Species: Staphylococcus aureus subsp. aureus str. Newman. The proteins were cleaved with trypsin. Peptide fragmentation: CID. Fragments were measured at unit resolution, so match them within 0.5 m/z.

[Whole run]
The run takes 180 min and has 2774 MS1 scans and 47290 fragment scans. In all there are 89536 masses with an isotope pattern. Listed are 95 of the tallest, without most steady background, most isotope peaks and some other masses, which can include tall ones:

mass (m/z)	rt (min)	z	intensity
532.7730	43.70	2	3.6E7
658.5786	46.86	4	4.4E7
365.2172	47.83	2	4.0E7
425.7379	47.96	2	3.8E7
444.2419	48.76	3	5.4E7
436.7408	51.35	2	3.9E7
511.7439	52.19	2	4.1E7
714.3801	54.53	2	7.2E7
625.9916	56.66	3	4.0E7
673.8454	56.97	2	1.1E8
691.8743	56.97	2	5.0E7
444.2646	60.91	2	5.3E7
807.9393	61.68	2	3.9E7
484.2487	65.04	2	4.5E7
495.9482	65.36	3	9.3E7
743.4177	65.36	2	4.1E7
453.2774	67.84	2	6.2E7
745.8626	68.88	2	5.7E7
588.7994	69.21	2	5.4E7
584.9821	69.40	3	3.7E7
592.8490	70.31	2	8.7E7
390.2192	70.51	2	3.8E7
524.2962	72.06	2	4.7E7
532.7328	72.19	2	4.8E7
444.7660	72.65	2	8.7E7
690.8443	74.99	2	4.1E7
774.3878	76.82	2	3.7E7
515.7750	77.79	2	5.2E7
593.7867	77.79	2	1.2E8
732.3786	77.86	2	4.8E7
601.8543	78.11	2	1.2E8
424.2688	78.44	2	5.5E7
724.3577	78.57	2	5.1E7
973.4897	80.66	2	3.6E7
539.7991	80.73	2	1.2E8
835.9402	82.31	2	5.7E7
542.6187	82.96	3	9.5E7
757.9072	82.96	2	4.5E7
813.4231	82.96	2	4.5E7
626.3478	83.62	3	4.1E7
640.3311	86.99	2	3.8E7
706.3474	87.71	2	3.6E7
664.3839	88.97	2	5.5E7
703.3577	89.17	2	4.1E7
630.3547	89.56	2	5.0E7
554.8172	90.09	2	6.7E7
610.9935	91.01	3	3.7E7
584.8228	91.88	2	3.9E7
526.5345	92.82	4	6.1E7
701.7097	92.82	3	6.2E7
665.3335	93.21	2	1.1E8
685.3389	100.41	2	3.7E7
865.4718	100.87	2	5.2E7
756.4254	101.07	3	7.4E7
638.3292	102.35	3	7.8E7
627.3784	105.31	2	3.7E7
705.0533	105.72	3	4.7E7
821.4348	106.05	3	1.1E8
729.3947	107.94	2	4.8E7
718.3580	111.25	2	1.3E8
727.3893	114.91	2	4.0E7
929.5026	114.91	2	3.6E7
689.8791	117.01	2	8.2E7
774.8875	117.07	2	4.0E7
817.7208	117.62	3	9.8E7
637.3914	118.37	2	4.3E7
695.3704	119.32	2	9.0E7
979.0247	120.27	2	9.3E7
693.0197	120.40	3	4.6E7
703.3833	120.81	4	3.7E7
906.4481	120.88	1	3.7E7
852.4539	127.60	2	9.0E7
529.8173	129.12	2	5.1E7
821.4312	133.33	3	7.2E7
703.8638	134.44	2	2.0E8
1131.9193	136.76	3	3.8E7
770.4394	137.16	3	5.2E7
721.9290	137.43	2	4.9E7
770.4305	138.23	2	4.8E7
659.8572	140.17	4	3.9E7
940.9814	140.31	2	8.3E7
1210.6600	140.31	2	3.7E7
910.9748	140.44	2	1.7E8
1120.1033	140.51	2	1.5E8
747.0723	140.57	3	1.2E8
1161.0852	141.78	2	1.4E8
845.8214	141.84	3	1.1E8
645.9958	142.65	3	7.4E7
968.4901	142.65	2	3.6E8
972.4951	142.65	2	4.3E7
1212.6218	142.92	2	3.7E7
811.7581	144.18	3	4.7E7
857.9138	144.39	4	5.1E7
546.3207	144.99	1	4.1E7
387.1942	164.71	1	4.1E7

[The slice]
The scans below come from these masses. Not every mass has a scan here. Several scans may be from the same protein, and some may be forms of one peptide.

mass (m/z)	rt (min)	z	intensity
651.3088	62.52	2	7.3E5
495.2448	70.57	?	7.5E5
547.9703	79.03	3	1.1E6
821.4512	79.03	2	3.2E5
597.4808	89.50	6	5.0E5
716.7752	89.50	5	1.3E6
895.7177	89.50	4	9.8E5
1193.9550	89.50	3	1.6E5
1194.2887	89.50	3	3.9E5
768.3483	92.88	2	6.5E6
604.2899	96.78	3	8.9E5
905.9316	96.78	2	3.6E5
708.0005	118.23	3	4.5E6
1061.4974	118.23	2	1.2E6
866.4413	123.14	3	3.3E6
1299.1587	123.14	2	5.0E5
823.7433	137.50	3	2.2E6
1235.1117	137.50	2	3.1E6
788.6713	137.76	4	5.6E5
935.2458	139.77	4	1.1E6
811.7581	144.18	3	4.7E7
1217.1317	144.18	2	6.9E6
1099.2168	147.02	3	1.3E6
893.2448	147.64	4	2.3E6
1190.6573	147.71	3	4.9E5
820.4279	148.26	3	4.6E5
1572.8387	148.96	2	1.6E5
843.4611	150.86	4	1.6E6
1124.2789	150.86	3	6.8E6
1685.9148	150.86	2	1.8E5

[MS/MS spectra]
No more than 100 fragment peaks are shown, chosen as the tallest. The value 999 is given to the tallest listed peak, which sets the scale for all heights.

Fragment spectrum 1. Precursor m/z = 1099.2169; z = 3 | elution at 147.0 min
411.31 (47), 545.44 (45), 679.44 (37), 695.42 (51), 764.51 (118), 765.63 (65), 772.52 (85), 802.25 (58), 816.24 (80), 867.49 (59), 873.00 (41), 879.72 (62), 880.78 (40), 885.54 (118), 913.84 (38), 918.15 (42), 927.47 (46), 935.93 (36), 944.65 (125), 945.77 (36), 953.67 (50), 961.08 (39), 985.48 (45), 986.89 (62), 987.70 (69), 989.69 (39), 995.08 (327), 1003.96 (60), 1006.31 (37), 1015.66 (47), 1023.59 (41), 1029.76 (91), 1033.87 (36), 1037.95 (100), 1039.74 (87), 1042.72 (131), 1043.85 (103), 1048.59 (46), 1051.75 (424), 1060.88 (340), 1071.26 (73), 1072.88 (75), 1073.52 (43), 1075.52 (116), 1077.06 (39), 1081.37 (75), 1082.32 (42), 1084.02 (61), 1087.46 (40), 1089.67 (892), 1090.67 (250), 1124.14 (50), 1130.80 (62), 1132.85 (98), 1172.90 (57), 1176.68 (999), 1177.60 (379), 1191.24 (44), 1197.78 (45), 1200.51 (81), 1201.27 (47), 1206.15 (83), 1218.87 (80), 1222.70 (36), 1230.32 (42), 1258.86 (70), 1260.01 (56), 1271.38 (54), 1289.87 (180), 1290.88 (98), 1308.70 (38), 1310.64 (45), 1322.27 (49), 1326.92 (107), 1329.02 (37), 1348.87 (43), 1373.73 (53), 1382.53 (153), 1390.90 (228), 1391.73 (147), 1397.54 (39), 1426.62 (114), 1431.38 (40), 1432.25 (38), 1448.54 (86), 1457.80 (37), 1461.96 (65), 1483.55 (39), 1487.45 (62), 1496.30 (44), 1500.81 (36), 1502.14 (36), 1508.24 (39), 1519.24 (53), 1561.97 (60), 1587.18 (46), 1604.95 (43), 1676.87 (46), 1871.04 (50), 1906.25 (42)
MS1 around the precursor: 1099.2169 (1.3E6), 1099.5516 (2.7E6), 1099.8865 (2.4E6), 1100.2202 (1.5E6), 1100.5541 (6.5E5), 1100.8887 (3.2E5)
Best candidate: DESLAQQLFDFHNMTGATLSPIDSYLLLR
Est. probability: 98%
Alternative assignments: none
Fragment ions: y10 (1176.68); y9 (1089.67); b19-H2O++ (1051.75); y10 iso1 (1177.60); b19++ (1060.88); b18-H2O++ (995.08); y9 iso1 (1090.67); y12 (1390.90); y11 (1289.87); b17-H2O++ (944.65); b8 (885.54); y6 (764.51); y19++ (1075.52); y25++ (1426.62); y23++ (1326.92); y20++ (1132.85); y11 iso1 (1290.88); b26++ (1448.54); b7 (772.52); y21++ (1206.15); b22-H2O++ or b22-NH3++ (1200.51); y13 (1461.96); y6 iso1 (765.63); b17++ (953.67); b14 (1676.87); y9++ (545.44); b16++ (918.15)

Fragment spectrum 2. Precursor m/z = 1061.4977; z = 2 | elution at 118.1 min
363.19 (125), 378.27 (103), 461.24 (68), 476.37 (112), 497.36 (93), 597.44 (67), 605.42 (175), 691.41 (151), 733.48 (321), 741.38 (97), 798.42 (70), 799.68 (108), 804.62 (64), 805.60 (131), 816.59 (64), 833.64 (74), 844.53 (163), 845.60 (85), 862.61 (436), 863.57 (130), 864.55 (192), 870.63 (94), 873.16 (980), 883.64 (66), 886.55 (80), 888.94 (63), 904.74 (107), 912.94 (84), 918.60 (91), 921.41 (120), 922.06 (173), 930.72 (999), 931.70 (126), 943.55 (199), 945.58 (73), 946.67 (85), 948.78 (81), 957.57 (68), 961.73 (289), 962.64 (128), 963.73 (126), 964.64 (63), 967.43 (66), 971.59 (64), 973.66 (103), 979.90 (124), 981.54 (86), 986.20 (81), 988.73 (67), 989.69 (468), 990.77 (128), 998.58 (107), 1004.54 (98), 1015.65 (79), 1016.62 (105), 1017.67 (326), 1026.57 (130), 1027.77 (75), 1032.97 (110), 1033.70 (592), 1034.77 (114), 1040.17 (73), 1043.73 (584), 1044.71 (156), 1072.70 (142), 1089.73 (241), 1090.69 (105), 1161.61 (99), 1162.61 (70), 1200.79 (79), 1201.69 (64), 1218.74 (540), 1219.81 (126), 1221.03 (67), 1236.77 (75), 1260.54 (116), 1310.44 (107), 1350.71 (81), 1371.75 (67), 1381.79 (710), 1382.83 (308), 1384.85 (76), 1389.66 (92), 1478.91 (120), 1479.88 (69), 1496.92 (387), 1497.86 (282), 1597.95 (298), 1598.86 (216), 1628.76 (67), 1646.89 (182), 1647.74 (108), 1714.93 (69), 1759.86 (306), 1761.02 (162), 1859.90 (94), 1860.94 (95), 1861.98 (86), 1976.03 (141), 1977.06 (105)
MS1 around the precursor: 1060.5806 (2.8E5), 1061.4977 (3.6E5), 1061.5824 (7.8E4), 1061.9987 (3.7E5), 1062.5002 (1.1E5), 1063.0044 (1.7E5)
Best candidate: YVDFTDYEQVEKEITDK
Est. probability: 99%
Alternative assignments: none
Fragment ions: y15++ (930.72); y14++ (873.16); y11 (1381.79); b8 (1033.70); y10 (1218.74); y7 (862.61); y12 (1496.92); y6 (733.48); y11 iso1 (1382.83); b14 (1759.86); y13 (1597.95); y8 (961.73); y12 iso1 (1497.86); y9 (1089.73); y13 iso1 (1598.86); b13 (1646.89); y5 (605.42); y7-H2O (844.53); b14 iso1 (1761.02); y11++ (691.41); y9-NH3 (1072.70); b16 (1976.03); y7 iso1 (863.57); y8 iso1 (962.64); y10 iso1 (1219.81); y3 (363.19); b10 (1260.54); b8 iso1 (1034.77); y4 (476.37); b13 iso1 (1647.74); y13++ (799.68); y9 iso1 (1090.69); b16 iso1 (1977.06); b3 (378.27); b9 (1161.61); b6 (741.38); y15 (1859.90); a4 (497.36); b11 (1389.66); b7-H2O (886.55); y10-H2O (1200.79); b8-H2O (1015.65); b9 iso1 (1162.61); b11-H2O (1371.75); b13-H2O (1628.76); b16++ (988.73)

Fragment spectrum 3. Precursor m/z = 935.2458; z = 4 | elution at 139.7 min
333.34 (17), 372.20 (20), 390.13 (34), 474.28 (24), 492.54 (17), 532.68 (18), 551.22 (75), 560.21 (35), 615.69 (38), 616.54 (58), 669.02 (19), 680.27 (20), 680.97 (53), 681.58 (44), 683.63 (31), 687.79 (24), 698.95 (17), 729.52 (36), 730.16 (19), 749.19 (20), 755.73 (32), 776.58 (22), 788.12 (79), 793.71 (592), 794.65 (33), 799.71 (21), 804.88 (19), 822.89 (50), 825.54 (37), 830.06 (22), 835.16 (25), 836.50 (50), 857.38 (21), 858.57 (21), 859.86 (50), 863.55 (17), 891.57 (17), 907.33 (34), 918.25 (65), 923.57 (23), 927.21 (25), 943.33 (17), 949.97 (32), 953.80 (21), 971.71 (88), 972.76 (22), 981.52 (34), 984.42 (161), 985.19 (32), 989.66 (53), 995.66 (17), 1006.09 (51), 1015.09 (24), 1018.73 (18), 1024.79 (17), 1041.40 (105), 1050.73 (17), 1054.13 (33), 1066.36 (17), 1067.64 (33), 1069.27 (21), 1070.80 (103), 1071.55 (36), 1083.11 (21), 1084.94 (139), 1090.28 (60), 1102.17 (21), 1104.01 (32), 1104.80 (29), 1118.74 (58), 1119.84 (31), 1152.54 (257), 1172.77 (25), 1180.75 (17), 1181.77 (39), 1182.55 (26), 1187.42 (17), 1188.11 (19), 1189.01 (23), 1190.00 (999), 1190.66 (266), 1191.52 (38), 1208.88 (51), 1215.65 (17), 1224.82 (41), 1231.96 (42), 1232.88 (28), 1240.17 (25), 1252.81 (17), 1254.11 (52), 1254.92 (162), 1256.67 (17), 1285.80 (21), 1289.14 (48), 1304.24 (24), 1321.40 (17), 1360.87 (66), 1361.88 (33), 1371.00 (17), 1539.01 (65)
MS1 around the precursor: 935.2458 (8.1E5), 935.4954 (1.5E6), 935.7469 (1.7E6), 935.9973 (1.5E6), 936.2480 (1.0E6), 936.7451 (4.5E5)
Best candidate: EITDKTVALFIEPISNPQMIAIDVKPYYQLC[Carbamidomethyl]K
Est. probability: 90%
Alternative assignments: none
Fragment ions: y20++ (1190.00); y20+++ (793.71); y16++ (984.42); y18++ (1084.94); y17++ (1041.40); b9 or y7 (971.71); b12 (1360.87); b10 (1118.74); b11 (1231.96); b12 iso1 (1361.88); b10 iso1 (1119.84); b11 iso1 (1232.88); b8 (858.57)

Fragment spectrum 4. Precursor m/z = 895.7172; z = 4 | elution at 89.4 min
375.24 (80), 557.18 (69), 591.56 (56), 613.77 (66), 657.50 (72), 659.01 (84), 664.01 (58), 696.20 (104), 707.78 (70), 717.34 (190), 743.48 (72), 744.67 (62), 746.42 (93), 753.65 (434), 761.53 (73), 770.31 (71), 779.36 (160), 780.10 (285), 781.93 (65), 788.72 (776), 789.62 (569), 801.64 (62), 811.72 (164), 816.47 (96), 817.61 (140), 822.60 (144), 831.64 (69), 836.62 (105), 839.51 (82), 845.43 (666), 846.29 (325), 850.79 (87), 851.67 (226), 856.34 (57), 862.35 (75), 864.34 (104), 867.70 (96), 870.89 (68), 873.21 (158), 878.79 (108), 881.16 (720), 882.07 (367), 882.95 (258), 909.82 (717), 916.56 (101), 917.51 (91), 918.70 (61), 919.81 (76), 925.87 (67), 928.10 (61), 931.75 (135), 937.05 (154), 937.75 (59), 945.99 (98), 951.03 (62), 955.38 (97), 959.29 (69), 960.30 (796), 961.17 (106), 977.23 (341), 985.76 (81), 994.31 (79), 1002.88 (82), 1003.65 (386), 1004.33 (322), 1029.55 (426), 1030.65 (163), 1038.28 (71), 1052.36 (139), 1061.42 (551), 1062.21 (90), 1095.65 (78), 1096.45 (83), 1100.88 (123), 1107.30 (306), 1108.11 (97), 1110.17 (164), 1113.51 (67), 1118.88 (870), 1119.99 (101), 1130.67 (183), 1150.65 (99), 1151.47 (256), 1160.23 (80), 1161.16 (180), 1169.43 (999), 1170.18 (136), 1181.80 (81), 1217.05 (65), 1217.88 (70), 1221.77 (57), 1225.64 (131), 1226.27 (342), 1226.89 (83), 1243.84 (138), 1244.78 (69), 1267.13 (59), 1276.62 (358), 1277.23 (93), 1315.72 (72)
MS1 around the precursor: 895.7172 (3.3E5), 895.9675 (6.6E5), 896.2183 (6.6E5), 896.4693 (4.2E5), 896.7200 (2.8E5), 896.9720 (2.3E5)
Best candidate: MKDTQLAQITLTDDSTGAIANPIHLSTAYKHPK
Est. probability: 99%
Alternative assignments: none
Fragment ions: y22++ (1169.43); y21++ (1118.88); y18++ (960.30); y16++ (881.16); y17++ (909.82); y20++ (1061.42); y13++ (753.65); b9 (1029.55); y19++ (1003.65); y24++ (1276.62); b6 (717.34); b10 (1130.67); b9 iso1 (1030.65); b18-H2O++ (937.05); y23+++ (817.61); b11 (1243.84); y26+++ or y8 (931.75); y23++ or b11-H2O (1225.64); b8 (916.56); y32+++ (1150.65); b18++ (945.99); y27+++ (955.38); y21+++ (746.42); b19++ (1002.88); y10 (1181.80); b3 (375.24); y6 (743.48); b20++ (1038.28); b15++ (831.64); b11 iso1 (1244.78); b10-NH3 (1113.51); y10++ (591.56)

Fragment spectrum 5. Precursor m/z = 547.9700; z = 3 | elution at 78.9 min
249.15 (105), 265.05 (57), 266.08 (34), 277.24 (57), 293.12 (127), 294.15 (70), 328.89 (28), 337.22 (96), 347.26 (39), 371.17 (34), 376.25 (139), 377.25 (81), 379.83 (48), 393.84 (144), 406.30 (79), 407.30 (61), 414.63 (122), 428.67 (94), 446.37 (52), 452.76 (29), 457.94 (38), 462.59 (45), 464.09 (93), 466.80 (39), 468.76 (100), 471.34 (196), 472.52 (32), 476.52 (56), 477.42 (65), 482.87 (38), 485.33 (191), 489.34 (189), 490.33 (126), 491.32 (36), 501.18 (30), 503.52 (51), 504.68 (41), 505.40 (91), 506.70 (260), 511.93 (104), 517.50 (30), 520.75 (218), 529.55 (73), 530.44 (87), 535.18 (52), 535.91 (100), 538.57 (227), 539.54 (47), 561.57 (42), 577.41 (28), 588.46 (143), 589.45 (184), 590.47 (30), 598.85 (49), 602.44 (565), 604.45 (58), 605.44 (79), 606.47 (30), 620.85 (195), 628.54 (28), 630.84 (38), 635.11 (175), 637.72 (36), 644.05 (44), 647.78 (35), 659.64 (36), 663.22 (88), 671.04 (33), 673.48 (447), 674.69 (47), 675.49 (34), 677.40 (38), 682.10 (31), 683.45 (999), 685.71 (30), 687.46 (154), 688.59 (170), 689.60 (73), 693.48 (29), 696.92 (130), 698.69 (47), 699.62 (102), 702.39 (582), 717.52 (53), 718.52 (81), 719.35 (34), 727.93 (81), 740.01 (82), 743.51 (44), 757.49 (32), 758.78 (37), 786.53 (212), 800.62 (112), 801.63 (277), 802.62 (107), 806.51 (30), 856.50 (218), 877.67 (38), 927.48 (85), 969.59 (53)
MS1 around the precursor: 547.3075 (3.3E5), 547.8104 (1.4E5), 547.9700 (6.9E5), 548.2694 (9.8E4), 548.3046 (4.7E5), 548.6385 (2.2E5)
Best candidate: YIGGHNDVLAGVVTVK
Est. probability: 99%
Alternative assignments: none
Fragment ions: y14++ (683.45); y6 (602.44); y7 (673.48); b8 (856.50); b10++ (520.75); y8 (786.53); b9++ (485.33); y8++ (393.84); a2 (249.15); b10-H2O++ (511.93); y7++ (337.22); b8++ (428.67); b2 (277.24); b9 (969.59); y4 (446.37); y3 (347.26); b7 (757.49)

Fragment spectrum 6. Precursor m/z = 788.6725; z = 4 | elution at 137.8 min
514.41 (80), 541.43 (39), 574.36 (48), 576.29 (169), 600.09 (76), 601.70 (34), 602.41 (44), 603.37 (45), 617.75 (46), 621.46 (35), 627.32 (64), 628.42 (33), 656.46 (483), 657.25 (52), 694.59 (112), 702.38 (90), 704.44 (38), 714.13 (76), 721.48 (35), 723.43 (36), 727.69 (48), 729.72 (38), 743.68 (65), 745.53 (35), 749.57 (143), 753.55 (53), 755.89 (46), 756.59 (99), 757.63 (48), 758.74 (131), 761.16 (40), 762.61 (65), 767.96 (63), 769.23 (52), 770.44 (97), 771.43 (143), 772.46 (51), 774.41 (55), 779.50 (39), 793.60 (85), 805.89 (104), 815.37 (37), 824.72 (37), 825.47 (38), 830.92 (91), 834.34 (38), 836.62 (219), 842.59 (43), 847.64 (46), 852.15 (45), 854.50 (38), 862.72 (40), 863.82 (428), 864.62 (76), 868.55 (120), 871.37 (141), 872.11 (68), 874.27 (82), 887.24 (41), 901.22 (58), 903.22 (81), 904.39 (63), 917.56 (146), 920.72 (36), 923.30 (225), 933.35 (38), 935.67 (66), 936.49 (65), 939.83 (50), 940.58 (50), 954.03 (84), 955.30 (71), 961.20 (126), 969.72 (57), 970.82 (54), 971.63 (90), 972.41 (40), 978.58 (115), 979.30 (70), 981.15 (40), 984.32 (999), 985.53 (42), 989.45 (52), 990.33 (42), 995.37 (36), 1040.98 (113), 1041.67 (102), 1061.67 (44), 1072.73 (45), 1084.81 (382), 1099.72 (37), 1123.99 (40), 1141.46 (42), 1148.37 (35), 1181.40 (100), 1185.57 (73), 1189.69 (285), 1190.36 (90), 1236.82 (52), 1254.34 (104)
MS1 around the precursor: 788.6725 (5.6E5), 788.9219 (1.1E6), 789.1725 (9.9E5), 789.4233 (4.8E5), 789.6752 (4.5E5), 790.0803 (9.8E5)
Relative to scan 3, the neutral mass is about 586.29 Da lighter. Shared peaks include that scan's y16++, y17++, y18++, y20++ and y20+++. Moved by the same mass: scan 3's b12 to 774.41 (b7 here).
Best candidate: TVALFIEPISNPQMIAIDVKPYYQLC[Carbamidomethyl]K
Est. probability: 99%
Alternative assignments: none
Fragment ions: y16++ (984.32); y16+++ (656.46); b16++ (863.82); y18++ (1084.81); y20++ (1189.69); y23+++ (923.30); y21+++ (836.62); y12++ (749.57); b14++ (771.43); b8 or y14++ (871.37); y24+++ (961.20); y17++ (1040.98); y17+++ (694.59); y21++ (1254.34); y13++ (805.89); y7 (971.63); y20+++ (793.60); y6 or y22+++ (874.27); b11 (1185.57); b7 (774.41)

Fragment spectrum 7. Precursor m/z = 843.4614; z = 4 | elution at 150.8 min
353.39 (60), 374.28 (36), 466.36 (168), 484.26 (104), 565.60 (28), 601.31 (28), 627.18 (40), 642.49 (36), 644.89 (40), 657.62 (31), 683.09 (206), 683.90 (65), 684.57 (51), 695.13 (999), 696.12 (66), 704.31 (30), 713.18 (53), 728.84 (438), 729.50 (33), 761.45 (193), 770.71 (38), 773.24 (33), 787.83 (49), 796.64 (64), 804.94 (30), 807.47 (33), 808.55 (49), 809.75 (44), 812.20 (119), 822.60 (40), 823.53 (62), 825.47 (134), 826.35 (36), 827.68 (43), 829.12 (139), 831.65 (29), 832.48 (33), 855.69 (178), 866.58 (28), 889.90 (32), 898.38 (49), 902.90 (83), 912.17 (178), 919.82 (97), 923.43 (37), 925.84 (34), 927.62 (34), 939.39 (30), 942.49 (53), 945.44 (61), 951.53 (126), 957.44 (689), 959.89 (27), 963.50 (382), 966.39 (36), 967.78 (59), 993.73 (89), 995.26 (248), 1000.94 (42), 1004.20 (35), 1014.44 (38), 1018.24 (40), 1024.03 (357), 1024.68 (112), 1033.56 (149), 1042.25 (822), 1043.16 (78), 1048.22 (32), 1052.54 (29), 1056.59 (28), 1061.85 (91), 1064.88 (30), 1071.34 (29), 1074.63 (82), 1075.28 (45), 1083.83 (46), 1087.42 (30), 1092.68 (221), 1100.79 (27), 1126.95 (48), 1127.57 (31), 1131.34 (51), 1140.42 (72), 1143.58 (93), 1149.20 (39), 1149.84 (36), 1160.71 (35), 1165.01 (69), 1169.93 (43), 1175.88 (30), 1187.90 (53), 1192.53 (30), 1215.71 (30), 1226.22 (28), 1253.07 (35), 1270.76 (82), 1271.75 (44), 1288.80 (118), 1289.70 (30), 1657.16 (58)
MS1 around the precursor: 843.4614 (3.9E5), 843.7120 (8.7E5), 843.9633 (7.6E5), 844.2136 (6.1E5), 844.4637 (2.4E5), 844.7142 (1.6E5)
Best candidate: GLLSIIDNTFLTPYLSTPLAEGADIVLHSATK
Est. probability: 90%
Alternative assignments: none
Fragment ions: y20+++ (695.13); y20++ (1042.25); y27-H2O+++ (957.44); y21+++ (728.84); y27+++ (963.50); y29-H2O+++ (1024.03); y21++ (1092.68); y15++ (761.45); y17++ (855.69); y18++ (912.17); b5-H2O (466.36); y16++ (812.20); b12 (1288.80); b5 (484.26); y26-H2O+++ or y26-NH3+++ (919.82); y19++ (993.73); y18-H2O++ (902.90); b10 (1074.63); b12-H2O (1270.76); b8-H2O (808.55); y22++ (1149.20); b9 (927.62); b12 iso1 (1289.70); b10-H2O (1056.59)

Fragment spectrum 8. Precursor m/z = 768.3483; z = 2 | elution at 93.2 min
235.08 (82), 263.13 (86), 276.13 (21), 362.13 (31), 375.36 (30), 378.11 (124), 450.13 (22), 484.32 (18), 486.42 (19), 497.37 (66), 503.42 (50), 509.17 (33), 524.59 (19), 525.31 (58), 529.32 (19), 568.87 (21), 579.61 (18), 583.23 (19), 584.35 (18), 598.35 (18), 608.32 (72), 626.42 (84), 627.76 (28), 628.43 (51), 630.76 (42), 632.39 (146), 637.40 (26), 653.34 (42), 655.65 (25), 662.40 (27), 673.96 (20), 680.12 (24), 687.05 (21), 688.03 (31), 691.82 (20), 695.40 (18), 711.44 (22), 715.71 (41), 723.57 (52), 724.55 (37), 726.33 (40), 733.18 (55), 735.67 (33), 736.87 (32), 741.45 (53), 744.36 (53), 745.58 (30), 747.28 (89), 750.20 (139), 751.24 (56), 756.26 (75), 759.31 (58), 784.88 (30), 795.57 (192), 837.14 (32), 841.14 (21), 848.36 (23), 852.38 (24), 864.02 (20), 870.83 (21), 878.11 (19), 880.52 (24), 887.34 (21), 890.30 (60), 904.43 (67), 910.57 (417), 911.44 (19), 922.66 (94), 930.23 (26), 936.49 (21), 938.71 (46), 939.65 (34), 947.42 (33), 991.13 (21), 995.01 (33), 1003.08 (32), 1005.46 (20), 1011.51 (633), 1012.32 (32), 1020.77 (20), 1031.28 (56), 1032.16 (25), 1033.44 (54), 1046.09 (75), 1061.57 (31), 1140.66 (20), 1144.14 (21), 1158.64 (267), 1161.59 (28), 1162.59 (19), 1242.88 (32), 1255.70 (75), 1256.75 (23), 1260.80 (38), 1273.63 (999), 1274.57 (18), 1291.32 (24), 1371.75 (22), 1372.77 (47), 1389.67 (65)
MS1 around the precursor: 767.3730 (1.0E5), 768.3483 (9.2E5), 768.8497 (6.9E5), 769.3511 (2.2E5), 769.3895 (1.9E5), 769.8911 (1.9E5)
Compared with scan 2, the neutral mass is about 586.30 Da lighter. Recurring here: that scan's b3, b6, b8, b9 and b11. Moved by the same mass: scan 2's y7 to 276.13 (y2 here), y8 to 375.36 (y3 here), y9 to 503.42 (y4 here), y10 to 632.39 (y5 here), y11 to 795.57 (y6 here).
Best candidate: YVDFTDYEQVEK
Est. probability: 99%
Alternative assignments: none
Fragment ions: y10 (1273.63); y8 (1011.51); y7 (910.57); y9 (1158.64); y6 (795.57); y5 (632.39); b3 (378.11); b2 (263.13); b5 (626.42); a2 (235.08); y10-H2O (1255.70); b5-H2O (608.32); b7 (904.43); b11 (1389.67); b4 (525.31); b8 (1033.44); b6 (741.45); y4 (503.42); y8 iso1 (1012.32); y3 (375.36); b9 (1161.59); y10-H2O iso1 (1256.75); y2 (276.13); a8 (1005.46); b9 iso1 (1162.59); y7 iso1 (911.44); y10 iso1 (1274.57)

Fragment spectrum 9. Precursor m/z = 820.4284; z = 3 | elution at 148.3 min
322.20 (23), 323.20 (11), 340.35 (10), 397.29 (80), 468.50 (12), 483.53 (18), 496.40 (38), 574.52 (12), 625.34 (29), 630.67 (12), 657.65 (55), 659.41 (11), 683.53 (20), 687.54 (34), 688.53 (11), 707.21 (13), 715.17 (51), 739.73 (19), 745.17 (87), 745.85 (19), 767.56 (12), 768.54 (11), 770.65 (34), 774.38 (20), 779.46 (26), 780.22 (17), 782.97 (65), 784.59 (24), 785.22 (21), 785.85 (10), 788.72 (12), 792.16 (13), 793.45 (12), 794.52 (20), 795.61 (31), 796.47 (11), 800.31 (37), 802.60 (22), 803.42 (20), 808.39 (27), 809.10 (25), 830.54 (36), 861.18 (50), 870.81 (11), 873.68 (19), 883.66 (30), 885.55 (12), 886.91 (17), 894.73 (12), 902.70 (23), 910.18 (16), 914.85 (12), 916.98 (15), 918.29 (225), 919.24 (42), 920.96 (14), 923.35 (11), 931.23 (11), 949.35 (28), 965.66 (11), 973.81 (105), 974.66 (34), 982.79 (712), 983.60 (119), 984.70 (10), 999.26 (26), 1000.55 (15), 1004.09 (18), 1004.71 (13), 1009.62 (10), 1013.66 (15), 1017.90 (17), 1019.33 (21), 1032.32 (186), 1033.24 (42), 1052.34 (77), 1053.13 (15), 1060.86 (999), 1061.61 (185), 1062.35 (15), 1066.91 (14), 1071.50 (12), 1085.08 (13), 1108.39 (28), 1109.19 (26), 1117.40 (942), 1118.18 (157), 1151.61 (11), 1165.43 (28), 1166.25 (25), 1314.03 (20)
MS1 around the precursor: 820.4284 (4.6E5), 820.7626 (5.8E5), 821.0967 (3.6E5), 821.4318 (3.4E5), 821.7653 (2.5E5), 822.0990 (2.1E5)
Best candidate: [Delta:H(2)C(2)]-LSLGVENYEDIERDIIQALDK
Est. probability: 85%
Alternative assignments: something else (confidence 15%)
Fragment ions: y18++ (1060.86); y19++ (1117.40); y16++ (982.79); y15++ (918.29); y17++ (1032.32); y16-H2O++ (973.81); y19+++ (745.17); b4 (397.29); y11++ (657.65); y12++ (715.17); y14++ (861.18); b5 (496.40); b14++ (830.54); y6 (687.54); b6 (625.34); y13++ (779.46); b8 (902.70); b3-H2O (322.20); y6 iso1 (688.53)

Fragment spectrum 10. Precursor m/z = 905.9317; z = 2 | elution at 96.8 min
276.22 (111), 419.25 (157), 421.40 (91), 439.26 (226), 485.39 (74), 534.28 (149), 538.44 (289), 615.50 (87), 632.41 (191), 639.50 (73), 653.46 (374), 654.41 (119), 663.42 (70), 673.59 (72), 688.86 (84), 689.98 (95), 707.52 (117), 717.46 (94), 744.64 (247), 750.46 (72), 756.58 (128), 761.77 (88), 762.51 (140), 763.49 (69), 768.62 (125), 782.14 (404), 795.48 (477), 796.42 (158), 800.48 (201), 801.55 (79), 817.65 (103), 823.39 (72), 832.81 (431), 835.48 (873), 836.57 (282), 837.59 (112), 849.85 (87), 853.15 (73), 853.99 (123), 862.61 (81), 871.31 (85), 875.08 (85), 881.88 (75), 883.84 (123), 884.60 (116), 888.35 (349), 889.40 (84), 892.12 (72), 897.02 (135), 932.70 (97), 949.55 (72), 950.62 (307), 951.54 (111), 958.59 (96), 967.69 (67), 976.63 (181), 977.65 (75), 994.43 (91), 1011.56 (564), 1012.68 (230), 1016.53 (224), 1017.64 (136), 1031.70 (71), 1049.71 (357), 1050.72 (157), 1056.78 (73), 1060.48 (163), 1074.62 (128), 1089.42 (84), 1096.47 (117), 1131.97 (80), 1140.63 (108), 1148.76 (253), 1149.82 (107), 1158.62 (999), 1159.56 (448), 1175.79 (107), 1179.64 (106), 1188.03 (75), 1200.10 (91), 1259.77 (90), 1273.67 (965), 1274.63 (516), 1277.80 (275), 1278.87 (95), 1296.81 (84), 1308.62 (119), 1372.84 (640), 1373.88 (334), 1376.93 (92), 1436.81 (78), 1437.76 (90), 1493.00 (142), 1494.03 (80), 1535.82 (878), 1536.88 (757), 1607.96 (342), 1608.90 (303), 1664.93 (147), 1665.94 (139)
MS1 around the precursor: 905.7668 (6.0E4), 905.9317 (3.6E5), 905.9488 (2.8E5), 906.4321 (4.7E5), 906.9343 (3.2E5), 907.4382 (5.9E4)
Compared with scan 8, this peptide measures about 275.17 Da heavier. The peaks in common include scan 8's y5, y6, y8, y9 and y10. Moved by the same mass: that scan's b2 to 538.44 (b4 here), b3 to 653.46 (b5 here), b4 to 800.48 (b6 here), b6 to 1016.53 (b8 here), b7 to 1179.64 (b9 here).
Best candidate: FKYVDFTDYEQVEK
Est. probability: 99%
Alternative assignments: none
Fragment ions: y9 (1158.62); y10 (1273.67); y12 (1535.82); y12 iso1 (1536.88); y11 (1372.84); y8 (1011.56); y10 iso1 (1274.63); y6 (795.48); y9 iso1 (1159.56); y13++ or b13++ (832.81); b5 (653.46); y11 iso1 (1373.88); b4 (538.44); y8 iso1 (1012.68); b3 (439.26); b8 (1016.53); b6 (800.48); y5 (632.41); y6 iso1 (796.42); b13 (1664.93); b13 iso1 (1665.94); b8 iso1 (1017.64); precursor-H2O++ (897.02); y12++ or b12++ (768.62); b10 (1308.62); b5 iso1 (654.41); y2 or b2 (276.22); y9-H2O (1140.63); b9 (1179.64); b3-H2O (421.40); b6 iso1 (801.55); b11 (1436.81); y4-H2O (485.39)

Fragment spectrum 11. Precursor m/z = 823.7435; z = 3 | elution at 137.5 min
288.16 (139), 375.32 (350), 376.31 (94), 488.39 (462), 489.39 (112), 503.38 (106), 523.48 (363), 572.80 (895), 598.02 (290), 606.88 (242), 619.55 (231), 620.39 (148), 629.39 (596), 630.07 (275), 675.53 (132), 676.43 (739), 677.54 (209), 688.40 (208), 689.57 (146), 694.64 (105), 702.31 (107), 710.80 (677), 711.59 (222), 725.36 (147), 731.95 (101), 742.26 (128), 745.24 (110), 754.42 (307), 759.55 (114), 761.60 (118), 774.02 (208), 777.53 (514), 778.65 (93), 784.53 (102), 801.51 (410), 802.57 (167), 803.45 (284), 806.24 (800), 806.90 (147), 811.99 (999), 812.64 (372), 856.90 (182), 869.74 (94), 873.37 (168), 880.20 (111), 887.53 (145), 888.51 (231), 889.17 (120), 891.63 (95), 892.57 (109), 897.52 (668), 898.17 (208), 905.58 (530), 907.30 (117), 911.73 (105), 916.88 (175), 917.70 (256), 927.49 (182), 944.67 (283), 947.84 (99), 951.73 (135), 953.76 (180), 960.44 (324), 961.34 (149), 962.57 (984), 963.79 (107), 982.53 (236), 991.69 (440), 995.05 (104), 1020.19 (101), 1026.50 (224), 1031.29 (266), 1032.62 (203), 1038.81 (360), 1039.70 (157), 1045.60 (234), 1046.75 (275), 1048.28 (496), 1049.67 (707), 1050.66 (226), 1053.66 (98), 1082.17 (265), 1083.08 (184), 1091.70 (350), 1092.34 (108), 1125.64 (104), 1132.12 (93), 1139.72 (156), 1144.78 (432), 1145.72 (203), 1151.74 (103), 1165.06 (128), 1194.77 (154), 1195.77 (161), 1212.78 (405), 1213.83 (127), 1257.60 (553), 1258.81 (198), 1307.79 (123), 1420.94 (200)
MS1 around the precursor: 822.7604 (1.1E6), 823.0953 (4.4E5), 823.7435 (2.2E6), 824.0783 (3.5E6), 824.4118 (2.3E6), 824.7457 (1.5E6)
Best candidate: C[Carbamidomethyl]QSLQAIDEVLYSGQTGMLSLR
Est. probability: 99%
Alternative assignments: none
Fragment ions: y9 (962.57); y6 (676.43); y10 (1049.67); b12++ (710.80); b16++ (897.52); b11++ (629.39); b11 (1257.60); y8 (905.58); y7 (777.53); b19++ (1048.28); y4 (488.39); b7 (801.51); y11 (1212.78); y3 (375.32); b13++ (754.42); y11++ (606.88); b9 (1045.60); y5 (619.55); y10 iso1 (1050.66); y6 iso1 (677.54); b6 (688.40); y10-NH3 (1032.62); b7 iso1 (802.57); y8-H2O (887.53); y2 (288.16); y11 iso1 (1213.83); y7-H2O (759.55); y16++ (891.63); y7 iso1 (778.65)

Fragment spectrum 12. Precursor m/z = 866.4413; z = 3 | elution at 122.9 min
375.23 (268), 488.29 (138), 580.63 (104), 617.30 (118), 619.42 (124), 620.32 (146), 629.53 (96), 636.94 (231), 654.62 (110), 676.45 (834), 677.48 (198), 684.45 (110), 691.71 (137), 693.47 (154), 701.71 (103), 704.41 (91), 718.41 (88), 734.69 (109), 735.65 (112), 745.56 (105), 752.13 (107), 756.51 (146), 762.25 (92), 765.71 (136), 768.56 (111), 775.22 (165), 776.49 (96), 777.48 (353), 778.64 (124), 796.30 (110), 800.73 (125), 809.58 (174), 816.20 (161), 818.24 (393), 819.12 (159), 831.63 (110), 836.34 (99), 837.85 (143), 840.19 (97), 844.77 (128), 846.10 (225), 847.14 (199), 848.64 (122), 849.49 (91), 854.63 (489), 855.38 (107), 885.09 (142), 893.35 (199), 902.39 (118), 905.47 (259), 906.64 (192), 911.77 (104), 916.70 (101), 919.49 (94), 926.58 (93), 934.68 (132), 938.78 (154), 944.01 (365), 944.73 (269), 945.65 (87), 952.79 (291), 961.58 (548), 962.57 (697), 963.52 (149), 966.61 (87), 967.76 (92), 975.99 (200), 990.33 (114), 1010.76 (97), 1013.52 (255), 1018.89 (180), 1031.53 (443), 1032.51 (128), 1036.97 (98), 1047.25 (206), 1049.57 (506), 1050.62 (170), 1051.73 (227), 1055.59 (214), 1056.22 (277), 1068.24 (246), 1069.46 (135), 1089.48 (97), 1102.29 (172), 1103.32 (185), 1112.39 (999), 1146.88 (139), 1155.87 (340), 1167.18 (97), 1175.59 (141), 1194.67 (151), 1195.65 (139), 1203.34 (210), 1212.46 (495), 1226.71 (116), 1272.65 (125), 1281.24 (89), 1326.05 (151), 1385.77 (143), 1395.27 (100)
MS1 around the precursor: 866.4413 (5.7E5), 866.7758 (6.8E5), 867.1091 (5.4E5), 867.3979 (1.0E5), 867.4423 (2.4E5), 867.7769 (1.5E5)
Against scan 11, this peptide measures about 128.09 Da heavier. Recurring here: scan 11's y3, y4, y5, y6, y7, y8, y9 and y10. Moved by the same mass, divided by the ion's charge: scan 11's b11 to 1385.77 (b12 here), b11++ to 693.47 (b12++ here), b13++ to 818.24 (b14++ here), b16++ to 961.58 (b17++ here), b19++ to 1112.39 (b20++ here).
Best candidate: KC[Carbamidomethyl]QSLQAIDEVLYSGQTGMLSLR
Est. probability: 99%
Alternative assignments: none
Fragment ions: b20++ (1112.39); y6 (676.45); y9 (962.57); b17++ (961.58); y10 (1049.57); b22++ (1212.46); y10-H2O (1031.53); b14++ (818.24); y7 (777.48); b21++ (1155.87); y3 (375.23); y8 (905.47); b11++ (636.94); b19++ (1055.59); y6 iso1 (677.48); y8 iso1 (906.64); y10 iso1 (1050.62); b12++ (693.47); y9 iso1 (963.52); b12 (1385.77); y4 (488.29); b11 (1272.65); y7 iso1 (778.64); y5 (619.42); b5 (617.30)

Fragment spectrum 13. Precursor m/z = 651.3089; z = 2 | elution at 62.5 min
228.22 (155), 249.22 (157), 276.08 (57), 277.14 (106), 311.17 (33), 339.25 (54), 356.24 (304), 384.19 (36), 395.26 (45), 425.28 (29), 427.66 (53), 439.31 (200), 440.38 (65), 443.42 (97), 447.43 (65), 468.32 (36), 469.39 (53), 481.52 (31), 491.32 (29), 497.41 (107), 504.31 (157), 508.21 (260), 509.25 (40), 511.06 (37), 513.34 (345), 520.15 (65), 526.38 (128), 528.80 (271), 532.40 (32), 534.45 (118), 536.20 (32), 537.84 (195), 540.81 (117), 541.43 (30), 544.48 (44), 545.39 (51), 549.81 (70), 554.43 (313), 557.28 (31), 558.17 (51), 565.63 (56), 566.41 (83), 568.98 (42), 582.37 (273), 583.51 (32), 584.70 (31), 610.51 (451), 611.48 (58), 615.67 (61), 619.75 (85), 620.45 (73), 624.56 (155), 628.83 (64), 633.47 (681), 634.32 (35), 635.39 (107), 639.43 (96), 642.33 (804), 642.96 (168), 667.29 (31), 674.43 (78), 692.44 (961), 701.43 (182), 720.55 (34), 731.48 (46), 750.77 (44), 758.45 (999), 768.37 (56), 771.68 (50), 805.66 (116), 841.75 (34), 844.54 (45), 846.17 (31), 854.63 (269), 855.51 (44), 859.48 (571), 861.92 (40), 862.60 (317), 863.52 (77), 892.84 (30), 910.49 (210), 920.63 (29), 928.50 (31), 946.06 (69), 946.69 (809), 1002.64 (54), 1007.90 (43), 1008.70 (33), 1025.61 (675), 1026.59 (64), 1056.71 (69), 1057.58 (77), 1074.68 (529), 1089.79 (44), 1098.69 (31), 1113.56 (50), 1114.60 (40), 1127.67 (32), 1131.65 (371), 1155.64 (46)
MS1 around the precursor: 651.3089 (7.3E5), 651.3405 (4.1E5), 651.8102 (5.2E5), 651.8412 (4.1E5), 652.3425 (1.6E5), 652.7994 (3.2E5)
Best candidate: [Carbamidomethyl]-LGQSTGFDYTR
Est. probability: 65%
Alternative assignments: something else (confidence 35%)
Fragment ions: y6 (758.45); y8 (946.69); precursor-H2O++ (642.33); y7 (859.48); y9 (1074.68); y10 (1131.65); y4 (554.43); b3 (356.24); y9-H2O++ (528.80); y3 (439.31); y9++ (537.84); y5 (701.43); b2 (228.22); b5-H2O (526.38); b4 (443.42); y10++ (566.41); b8 (863.52); y9-NH3 (1057.58); y3 iso1 (440.38); b9 (1026.59); b3-NH3 (339.25); y10-H2O (1113.56); b7-NH3 (731.48); b5 (544.48); b10 (1127.67); y8-H2O (928.50); b4-H2O (425.28)

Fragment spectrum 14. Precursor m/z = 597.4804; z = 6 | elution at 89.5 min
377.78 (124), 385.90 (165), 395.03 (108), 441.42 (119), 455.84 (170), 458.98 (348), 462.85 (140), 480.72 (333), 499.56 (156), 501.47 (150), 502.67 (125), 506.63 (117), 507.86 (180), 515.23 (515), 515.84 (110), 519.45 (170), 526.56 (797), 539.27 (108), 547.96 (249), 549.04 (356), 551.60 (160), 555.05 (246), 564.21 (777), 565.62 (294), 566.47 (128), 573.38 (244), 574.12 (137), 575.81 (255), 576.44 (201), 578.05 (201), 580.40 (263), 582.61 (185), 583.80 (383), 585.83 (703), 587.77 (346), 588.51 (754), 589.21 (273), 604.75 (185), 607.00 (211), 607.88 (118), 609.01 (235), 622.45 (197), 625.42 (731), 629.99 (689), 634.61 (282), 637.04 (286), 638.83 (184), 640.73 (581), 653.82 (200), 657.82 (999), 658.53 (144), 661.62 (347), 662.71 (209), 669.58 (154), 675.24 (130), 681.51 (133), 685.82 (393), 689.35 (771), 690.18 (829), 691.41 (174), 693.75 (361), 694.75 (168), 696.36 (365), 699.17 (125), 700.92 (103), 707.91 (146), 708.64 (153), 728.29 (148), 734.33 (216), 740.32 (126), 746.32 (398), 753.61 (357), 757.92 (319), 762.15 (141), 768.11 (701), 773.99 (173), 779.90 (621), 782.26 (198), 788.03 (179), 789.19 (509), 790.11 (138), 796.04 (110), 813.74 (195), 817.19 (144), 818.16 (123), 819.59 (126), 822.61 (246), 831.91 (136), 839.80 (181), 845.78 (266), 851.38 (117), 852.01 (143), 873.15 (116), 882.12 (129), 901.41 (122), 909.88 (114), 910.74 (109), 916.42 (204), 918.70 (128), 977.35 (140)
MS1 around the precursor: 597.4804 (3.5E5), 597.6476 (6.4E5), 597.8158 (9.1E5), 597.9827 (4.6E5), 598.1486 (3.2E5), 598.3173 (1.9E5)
Best candidate: MKDTQLAQITLTDDSTGAIANPIHLSTAYKHPK
Est. probability: 98%
Alternative assignments: none
Fragment ions: y22+++ (779.90); b9++ (515.23); y21+++ (746.32); b8++ (458.98); y16+++ (587.77); b8 (916.42); b16++ (882.12)

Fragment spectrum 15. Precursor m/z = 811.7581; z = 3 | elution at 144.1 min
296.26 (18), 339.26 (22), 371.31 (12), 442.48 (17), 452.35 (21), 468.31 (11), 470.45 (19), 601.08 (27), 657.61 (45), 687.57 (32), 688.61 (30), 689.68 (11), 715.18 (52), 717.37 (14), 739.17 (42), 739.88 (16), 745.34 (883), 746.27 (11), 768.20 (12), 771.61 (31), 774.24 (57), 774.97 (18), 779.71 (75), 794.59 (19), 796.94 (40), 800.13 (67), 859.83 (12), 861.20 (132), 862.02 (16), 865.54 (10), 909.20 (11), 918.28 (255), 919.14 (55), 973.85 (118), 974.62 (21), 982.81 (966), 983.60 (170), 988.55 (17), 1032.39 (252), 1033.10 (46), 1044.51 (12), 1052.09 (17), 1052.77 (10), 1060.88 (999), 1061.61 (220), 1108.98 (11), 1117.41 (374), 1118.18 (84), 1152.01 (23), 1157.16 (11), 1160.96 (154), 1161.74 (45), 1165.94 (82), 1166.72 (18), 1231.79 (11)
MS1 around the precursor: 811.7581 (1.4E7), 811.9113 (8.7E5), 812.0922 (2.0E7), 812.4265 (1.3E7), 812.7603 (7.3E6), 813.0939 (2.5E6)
Compared with scan 9, this peptide measures about 26.01 Da lighter. Recurring here: scan 9's y13++, y14++, y15++, y16++, y17++, y18++, y19++ and y19+++.
Best candidate: LSLGVENYEDIERDIIQALDK
Est. probability: 99%
Alternative assignments: none
Fragment ions: y18++ (1060.88); y16++ (982.81); y19+++ (745.34); y19++ (1117.41); y15++ (918.28); y17++ (1032.39); y20++ (1160.96); y14++ (861.20); y16-H2O++ or y16-NH3++ (973.85); y13++ (779.71); y20+++ (774.24); y12++ (715.18); y11++ (657.61); y6 (687.57); y10++ (601.08); b5-H2O (452.35)

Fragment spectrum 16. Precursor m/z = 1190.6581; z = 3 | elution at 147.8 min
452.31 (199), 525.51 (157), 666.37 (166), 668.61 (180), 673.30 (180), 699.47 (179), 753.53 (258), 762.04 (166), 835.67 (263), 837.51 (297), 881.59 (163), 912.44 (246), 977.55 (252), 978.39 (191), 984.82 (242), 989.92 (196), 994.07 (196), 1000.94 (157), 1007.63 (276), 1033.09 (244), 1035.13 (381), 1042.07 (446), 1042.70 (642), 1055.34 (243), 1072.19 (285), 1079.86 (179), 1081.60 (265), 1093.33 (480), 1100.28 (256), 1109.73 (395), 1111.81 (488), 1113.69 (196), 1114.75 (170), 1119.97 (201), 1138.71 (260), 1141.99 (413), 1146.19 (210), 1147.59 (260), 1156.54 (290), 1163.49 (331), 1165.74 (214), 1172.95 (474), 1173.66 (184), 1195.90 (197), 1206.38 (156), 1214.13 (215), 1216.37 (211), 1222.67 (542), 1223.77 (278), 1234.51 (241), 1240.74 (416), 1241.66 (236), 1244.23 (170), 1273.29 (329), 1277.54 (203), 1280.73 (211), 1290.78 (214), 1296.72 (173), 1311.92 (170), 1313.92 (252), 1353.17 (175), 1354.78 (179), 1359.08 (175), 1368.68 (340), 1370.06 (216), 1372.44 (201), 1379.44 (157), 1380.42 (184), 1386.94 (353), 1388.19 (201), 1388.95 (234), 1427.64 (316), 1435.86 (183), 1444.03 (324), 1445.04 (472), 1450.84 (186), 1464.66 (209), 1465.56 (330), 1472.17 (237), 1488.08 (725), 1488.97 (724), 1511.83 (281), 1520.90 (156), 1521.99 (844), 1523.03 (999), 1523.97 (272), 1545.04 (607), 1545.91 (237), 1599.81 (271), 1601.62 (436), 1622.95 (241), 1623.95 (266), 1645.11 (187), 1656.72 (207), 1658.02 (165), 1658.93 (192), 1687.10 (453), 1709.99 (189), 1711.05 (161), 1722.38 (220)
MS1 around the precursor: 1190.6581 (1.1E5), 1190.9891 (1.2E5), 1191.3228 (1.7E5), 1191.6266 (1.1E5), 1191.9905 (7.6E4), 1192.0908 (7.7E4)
Against scan 7, this peptide measures about 199.14 Da heavier. Shared peaks include scan 7's y18++ and y20++. Shifted by that mass: that scan's b12 to 1488.08 (b14 here).
Best candidate: AKGLLSIIDNTFLTPYLSTPLAEGADIVLHSATK
Est. probability: 90%
Alternative assignments: none
Fragment ions: y15 iso1 (1523.03); y15 (1521.99); b14 (1488.08); b14 iso1 (1488.97); y23++ (1222.67); y11 (1111.81); y20++ (1042.07); y12 (1240.74); b11-NH3 (1109.73); b13 (1386.94); y24++ (1273.29); b10-H2O (1007.63); y16 iso1 (1623.95); y18++ (912.44); y16 (1622.95); y12 iso1 (1241.66); b22++ (1165.74); y17 (1709.99); y13 (1311.92); y17 iso1 (1711.05); y5-H2O (525.51)

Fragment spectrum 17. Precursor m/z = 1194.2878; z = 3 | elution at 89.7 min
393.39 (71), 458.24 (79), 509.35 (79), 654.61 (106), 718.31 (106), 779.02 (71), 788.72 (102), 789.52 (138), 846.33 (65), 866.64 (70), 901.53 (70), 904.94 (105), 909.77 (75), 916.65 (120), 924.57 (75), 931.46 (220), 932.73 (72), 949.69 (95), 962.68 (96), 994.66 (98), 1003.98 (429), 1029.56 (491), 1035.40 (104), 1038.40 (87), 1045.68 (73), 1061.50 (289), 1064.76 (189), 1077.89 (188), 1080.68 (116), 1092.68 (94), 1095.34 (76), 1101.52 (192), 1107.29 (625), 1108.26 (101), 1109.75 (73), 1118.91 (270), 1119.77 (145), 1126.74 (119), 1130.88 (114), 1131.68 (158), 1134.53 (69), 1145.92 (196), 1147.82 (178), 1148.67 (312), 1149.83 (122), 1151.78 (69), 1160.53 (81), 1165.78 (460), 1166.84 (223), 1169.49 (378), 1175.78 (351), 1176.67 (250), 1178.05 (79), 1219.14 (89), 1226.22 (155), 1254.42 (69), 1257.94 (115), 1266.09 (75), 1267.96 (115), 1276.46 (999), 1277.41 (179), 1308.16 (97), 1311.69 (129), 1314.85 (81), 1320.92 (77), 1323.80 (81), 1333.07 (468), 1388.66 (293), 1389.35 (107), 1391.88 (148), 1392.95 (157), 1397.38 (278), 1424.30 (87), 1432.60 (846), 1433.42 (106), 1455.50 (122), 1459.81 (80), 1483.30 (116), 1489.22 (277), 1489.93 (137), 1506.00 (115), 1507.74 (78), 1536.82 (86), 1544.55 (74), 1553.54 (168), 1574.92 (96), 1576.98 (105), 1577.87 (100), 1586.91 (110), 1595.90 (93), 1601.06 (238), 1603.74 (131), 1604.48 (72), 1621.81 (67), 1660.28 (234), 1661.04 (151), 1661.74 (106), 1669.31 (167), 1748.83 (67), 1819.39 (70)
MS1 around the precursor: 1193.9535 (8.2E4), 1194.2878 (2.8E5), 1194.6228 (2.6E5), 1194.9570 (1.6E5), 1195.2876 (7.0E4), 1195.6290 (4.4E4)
Relative to scan 4, the neutral mass is about 1.00 Da heavier. The peaks in common include scan 4's b8, b9, b20++, y19++, y20++, y22++ and y24++.
Best candidate: MKDTQLAQITLTDDSTGAIAN[Deamidated]PIHLSTAYKHPK
Est. probability: 70%
Alternative assignments: something else (confidence 30%)
Fragment ions: y24++ (1276.46); y27++ (1432.60); b9 (1029.56); y25++ (1333.07); y19++ (1003.98); y22++ (1169.49); y20++ (1061.50); y26++ (1397.38); y28++ (1489.22); b30++ (1601.06); y8 (931.46); b32+++ (1145.92); y29++ (1553.54); b31++ (1669.31); y12 iso1 (1392.95); y23++ (1226.22); y12 (1391.88); y14++ (789.52); y30++ (1603.74); b28++ (1455.50); b8 (916.65); b15 or y31++ (1661.74); b14 (1574.92); b20++ (1038.40); b29++ (1536.82); b13 (1459.81); y4 (509.35); b4-H2O (458.24); y29-H2O++ (1544.55)

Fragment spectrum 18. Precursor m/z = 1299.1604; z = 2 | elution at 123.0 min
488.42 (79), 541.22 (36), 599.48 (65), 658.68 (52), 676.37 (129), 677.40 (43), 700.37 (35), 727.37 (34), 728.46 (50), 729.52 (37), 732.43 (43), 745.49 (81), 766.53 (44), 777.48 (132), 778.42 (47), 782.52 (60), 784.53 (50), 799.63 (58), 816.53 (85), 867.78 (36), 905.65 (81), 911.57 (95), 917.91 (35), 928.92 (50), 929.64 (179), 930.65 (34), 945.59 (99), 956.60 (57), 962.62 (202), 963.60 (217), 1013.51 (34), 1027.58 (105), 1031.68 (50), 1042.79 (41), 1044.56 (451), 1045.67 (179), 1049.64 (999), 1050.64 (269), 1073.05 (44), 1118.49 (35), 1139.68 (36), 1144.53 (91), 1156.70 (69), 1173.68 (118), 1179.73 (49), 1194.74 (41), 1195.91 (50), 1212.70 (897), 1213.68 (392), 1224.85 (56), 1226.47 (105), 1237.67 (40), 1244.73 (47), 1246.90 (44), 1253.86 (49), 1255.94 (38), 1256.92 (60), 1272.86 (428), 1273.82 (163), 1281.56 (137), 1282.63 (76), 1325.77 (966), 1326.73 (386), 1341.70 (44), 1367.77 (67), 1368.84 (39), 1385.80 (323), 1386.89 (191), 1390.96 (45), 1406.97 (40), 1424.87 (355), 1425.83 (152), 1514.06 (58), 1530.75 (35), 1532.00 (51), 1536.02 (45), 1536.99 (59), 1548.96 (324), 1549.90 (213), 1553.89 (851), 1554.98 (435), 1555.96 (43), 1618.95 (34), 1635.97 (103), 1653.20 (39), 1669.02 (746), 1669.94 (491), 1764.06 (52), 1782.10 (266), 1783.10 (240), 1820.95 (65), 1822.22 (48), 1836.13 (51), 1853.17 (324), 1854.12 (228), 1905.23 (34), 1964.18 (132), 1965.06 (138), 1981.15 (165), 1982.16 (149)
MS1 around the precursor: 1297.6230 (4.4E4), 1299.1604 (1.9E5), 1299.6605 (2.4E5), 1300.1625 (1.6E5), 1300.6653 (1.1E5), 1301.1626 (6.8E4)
The same neutral mass as scan 12, at another charge and at about the same time. Recurring here: that scan's b11, b12, y4, y6, y8, y9 and y10.
Best candidate: KC[Carbamidomethyl]QSLQAIDEVLYSGQTGMLSLR
Est. probability: 99%
Alternative assignments: none
Fragment ions: y10 (1049.64); y12 (1325.77); y11 (1212.70); y14 (1553.89); y15 (1669.02); y15 iso1 (1669.94); b9 (1044.56); y14 iso1 (1554.98); b11 (1272.86); y11 iso1 (1213.68); y12 iso1 (1326.73); y13 (1424.87); y17 (1853.17); b13 (1548.96); b12 (1385.80); y10 iso1 (1050.64); y16 (1782.10); y16 iso1 (1783.10); y17 iso1 (1854.12); b13 iso1 (1549.90); y9 (962.62); b12 iso1 (1386.89); b8 (929.64); b9 iso1 (1045.67); y18 (1981.15); b11 iso1 (1273.82); y13 iso1 (1425.83); y18 iso1 (1982.16); y18-NH3 iso1 (1965.06); y18-NH3 (1964.18); y7 or y14++ (777.48); y6 (676.37); b10 (1173.68); b9-NH3 (1027.58); b14 (1635.97); y9-NH3 (945.59); b8-H2O (911.57); b7 (816.53); b6 (745.49); y8 (905.65); y4 (488.42); b10-NH3 (1156.70); b12-H2O (1367.77); b5-H2O (599.48); b16 (1820.95); b7-NH3 (799.63); y16-H2O (1764.06); b13-NH3 (1532.00); y10-H2O (1031.68); b6-NH3 (728.46); a11 (1244.73); y14-H2O (1536.02); y6 iso1 (677.40); y11-H2O (1194.74); y13-H2O (1406.97); b8 iso1 (930.65); b14-NH3 (1618.95); b6-H2O (727.37)

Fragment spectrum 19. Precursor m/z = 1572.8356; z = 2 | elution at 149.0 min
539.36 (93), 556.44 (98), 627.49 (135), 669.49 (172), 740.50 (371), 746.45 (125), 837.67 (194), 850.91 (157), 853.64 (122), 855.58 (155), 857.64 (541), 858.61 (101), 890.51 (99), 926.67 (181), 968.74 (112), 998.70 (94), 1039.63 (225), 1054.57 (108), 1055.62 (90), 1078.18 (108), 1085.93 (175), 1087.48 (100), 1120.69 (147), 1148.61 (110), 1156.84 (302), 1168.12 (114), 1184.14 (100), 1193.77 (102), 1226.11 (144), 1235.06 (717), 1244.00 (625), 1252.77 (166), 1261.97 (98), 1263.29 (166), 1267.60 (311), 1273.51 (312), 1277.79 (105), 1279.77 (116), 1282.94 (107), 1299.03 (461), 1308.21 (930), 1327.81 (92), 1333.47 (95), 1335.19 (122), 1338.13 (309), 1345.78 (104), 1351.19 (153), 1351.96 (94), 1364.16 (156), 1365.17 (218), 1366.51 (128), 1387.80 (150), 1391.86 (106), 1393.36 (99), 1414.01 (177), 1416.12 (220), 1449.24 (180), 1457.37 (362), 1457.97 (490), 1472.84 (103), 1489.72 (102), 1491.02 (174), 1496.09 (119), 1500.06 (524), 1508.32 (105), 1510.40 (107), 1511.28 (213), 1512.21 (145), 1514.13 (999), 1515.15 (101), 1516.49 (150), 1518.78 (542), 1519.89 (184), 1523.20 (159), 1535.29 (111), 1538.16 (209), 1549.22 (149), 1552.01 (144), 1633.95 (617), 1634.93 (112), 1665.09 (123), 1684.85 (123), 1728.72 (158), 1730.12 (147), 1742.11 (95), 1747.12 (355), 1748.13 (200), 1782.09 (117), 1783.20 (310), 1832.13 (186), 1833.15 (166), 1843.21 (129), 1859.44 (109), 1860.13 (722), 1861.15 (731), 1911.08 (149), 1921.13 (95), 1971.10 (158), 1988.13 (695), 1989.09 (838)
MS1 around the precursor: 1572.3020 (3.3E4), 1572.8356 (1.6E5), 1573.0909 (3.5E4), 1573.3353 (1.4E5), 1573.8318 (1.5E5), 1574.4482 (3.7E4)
Best candidate: LSLGVENYEDIERDIIQ[Deamidated]ALDKAQIGEIV
Est. probability: 75%
Alternative assignments: LSLGVENYEDIERDIIQALDKAQIGEIV as its M+1 isotope (confidence 10%); something else (confidence 15%)
The extra dalton could be deamidation or an isotope peak.
Fragment ions (top candidate): b16 iso1 (1861.15); b16 (1860.13); b14 (1633.95); b13 (1518.78); y8 (857.64); b26++ (1457.97); b15 (1747.12); y16 (1783.20); y11 (1156.84); b15 iso1 (1748.13); a16 (1832.13); b13 iso1 (1519.89); y10 (1085.93); b17-H2O (1971.10); y27++ (1516.49); b10 (1120.69); b14 iso1 (1634.93); b12-NH3 (1345.78)

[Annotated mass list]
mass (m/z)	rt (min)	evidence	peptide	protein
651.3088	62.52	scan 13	[Carbamidomethyl]-LGQSTGFDYTR (uncertain)	homocysteine desulfhydrase (A0A0H3KEB2), if the peptide is right
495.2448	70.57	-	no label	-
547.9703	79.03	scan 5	YIGGHNDVLAGVVTVK	homocysteine desulfhydrase (A0A0H3KEB2)
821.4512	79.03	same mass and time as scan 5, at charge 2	YIGGHNDVLAGVVTVK	homocysteine desulfhydrase (A0A0H3KEB2)
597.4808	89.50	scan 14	MKDTQLAQITLTDDSTGAIANPIHLSTAYKHPK	homocysteine desulfhydrase (A0A0H3KEB2)
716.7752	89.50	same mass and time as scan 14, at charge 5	MKDTQLAQITLTDDSTGAIANPIHLSTAYKHPK	homocysteine desulfhydrase (A0A0H3KEB2)
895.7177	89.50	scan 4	MKDTQLAQITLTDDSTGAIANPIHLSTAYKHPK	homocysteine desulfhydrase (A0A0H3KEB2)
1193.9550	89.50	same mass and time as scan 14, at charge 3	MKDTQLAQITLTDDSTGAIANPIHLSTAYKHPK	homocysteine desulfhydrase (A0A0H3KEB2)
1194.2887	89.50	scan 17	MKDTQLAQITLTDDSTGAIAN[Deamidated]PIHLSTAYKHPK (uncertain)	homocysteine desulfhydrase (A0A0H3KEB2), if the peptide is right
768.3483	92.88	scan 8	YVDFTDYEQVEK	homocysteine desulfhydrase (A0A0H3KEB2)
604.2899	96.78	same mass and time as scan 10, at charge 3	FKYVDFTDYEQVEK	homocysteine desulfhydrase (A0A0H3KEB2)
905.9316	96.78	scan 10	FKYVDFTDYEQVEK	homocysteine desulfhydrase (A0A0H3KEB2)
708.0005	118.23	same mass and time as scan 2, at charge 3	YVDFTDYEQVEKEITDK	homocysteine desulfhydrase (A0A0H3KEB2)
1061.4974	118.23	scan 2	YVDFTDYEQVEKEITDK	homocysteine desulfhydrase (A0A0H3KEB2)
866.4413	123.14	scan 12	KC[Carbamidomethyl]QSLQAIDEVLYSGQTGMLSLR	homocysteine desulfhydrase (A0A0H3KEB2)
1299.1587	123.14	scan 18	KC[Carbamidomethyl]QSLQAIDEVLYSGQTGMLSLR	homocysteine desulfhydrase (A0A0H3KEB2)
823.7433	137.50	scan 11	C[Carbamidomethyl]QSLQAIDEVLYSGQTGMLSLR	homocysteine desulfhydrase (A0A0H3KEB2)
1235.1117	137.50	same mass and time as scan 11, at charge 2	C[Carbamidomethyl]QSLQAIDEVLYSGQTGMLSLR	homocysteine desulfhydrase (A0A0H3KEB2)
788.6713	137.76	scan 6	TVALFIEPISNPQMIAIDVKPYYQLC[Carbamidomethyl]K	homocysteine desulfhydrase (A0A0H3KEB2)
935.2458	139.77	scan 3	EITDKTVALFIEPISNPQMIAIDVKPYYQLC[Carbamidomethyl]K	homocysteine desulfhydrase (A0A0H3KEB2)
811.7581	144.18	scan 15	LSLGVENYEDIERDIIQALDK	homocysteine desulfhydrase (A0A0H3KEB2)
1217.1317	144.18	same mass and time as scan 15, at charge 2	LSLGVENYEDIERDIIQALDK	homocysteine desulfhydrase (A0A0H3KEB2)
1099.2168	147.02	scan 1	DESLAQQLFDFHNMTGATLSPIDSYLLLR	homocysteine desulfhydrase (A0A0H3KEB2)
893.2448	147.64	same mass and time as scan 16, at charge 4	AKGLLSIIDNTFLTPYLSTPLAEGADIVLHSATK	homocysteine desulfhydrase (A0A0H3KEB2)
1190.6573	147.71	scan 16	AKGLLSIIDNTFLTPYLSTPLAEGADIVLHSATK	homocysteine desulfhydrase (A0A0H3KEB2)
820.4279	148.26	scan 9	[Delta:H(2)C(2)]-LSLGVENYEDIERDIIQALDK	homocysteine desulfhydrase (A0A0H3KEB2)
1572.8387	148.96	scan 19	LSLGVENYEDIERDIIQ[Deamidated]ALDKAQIGEIV (uncertain)	homocysteine desulfhydrase (A0A0H3KEB2)
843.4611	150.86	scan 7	GLLSIIDNTFLTPYLSTPLAEGADIVLHSATK	homocysteine desulfhydrase (A0A0H3KEB2)
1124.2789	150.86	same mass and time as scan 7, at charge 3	GLLSIIDNTFLTPYLSTPLAEGADIVLHSATK	homocysteine desulfhydrase (A0A0H3KEB2)
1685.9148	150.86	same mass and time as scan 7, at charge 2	GLLSIIDNTFLTPYLSTPLAEGADIVLHSATK	homocysteine desulfhydrase (A0A0H3KEB2)

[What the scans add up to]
- Scans 1, 2, 3, 4, 5, 6, 7, 8, 9, 10, 11, 12, 14, 15, 16, 18 and 19: 14 peptides of homocysteine desulfhydrase (NWMN_0351, A0A0H3KEB2). These scans cover residues 1-33, 114-238, 260-282 and 340-367 of its 367 residues. Scans 13 and 17 may belong here too.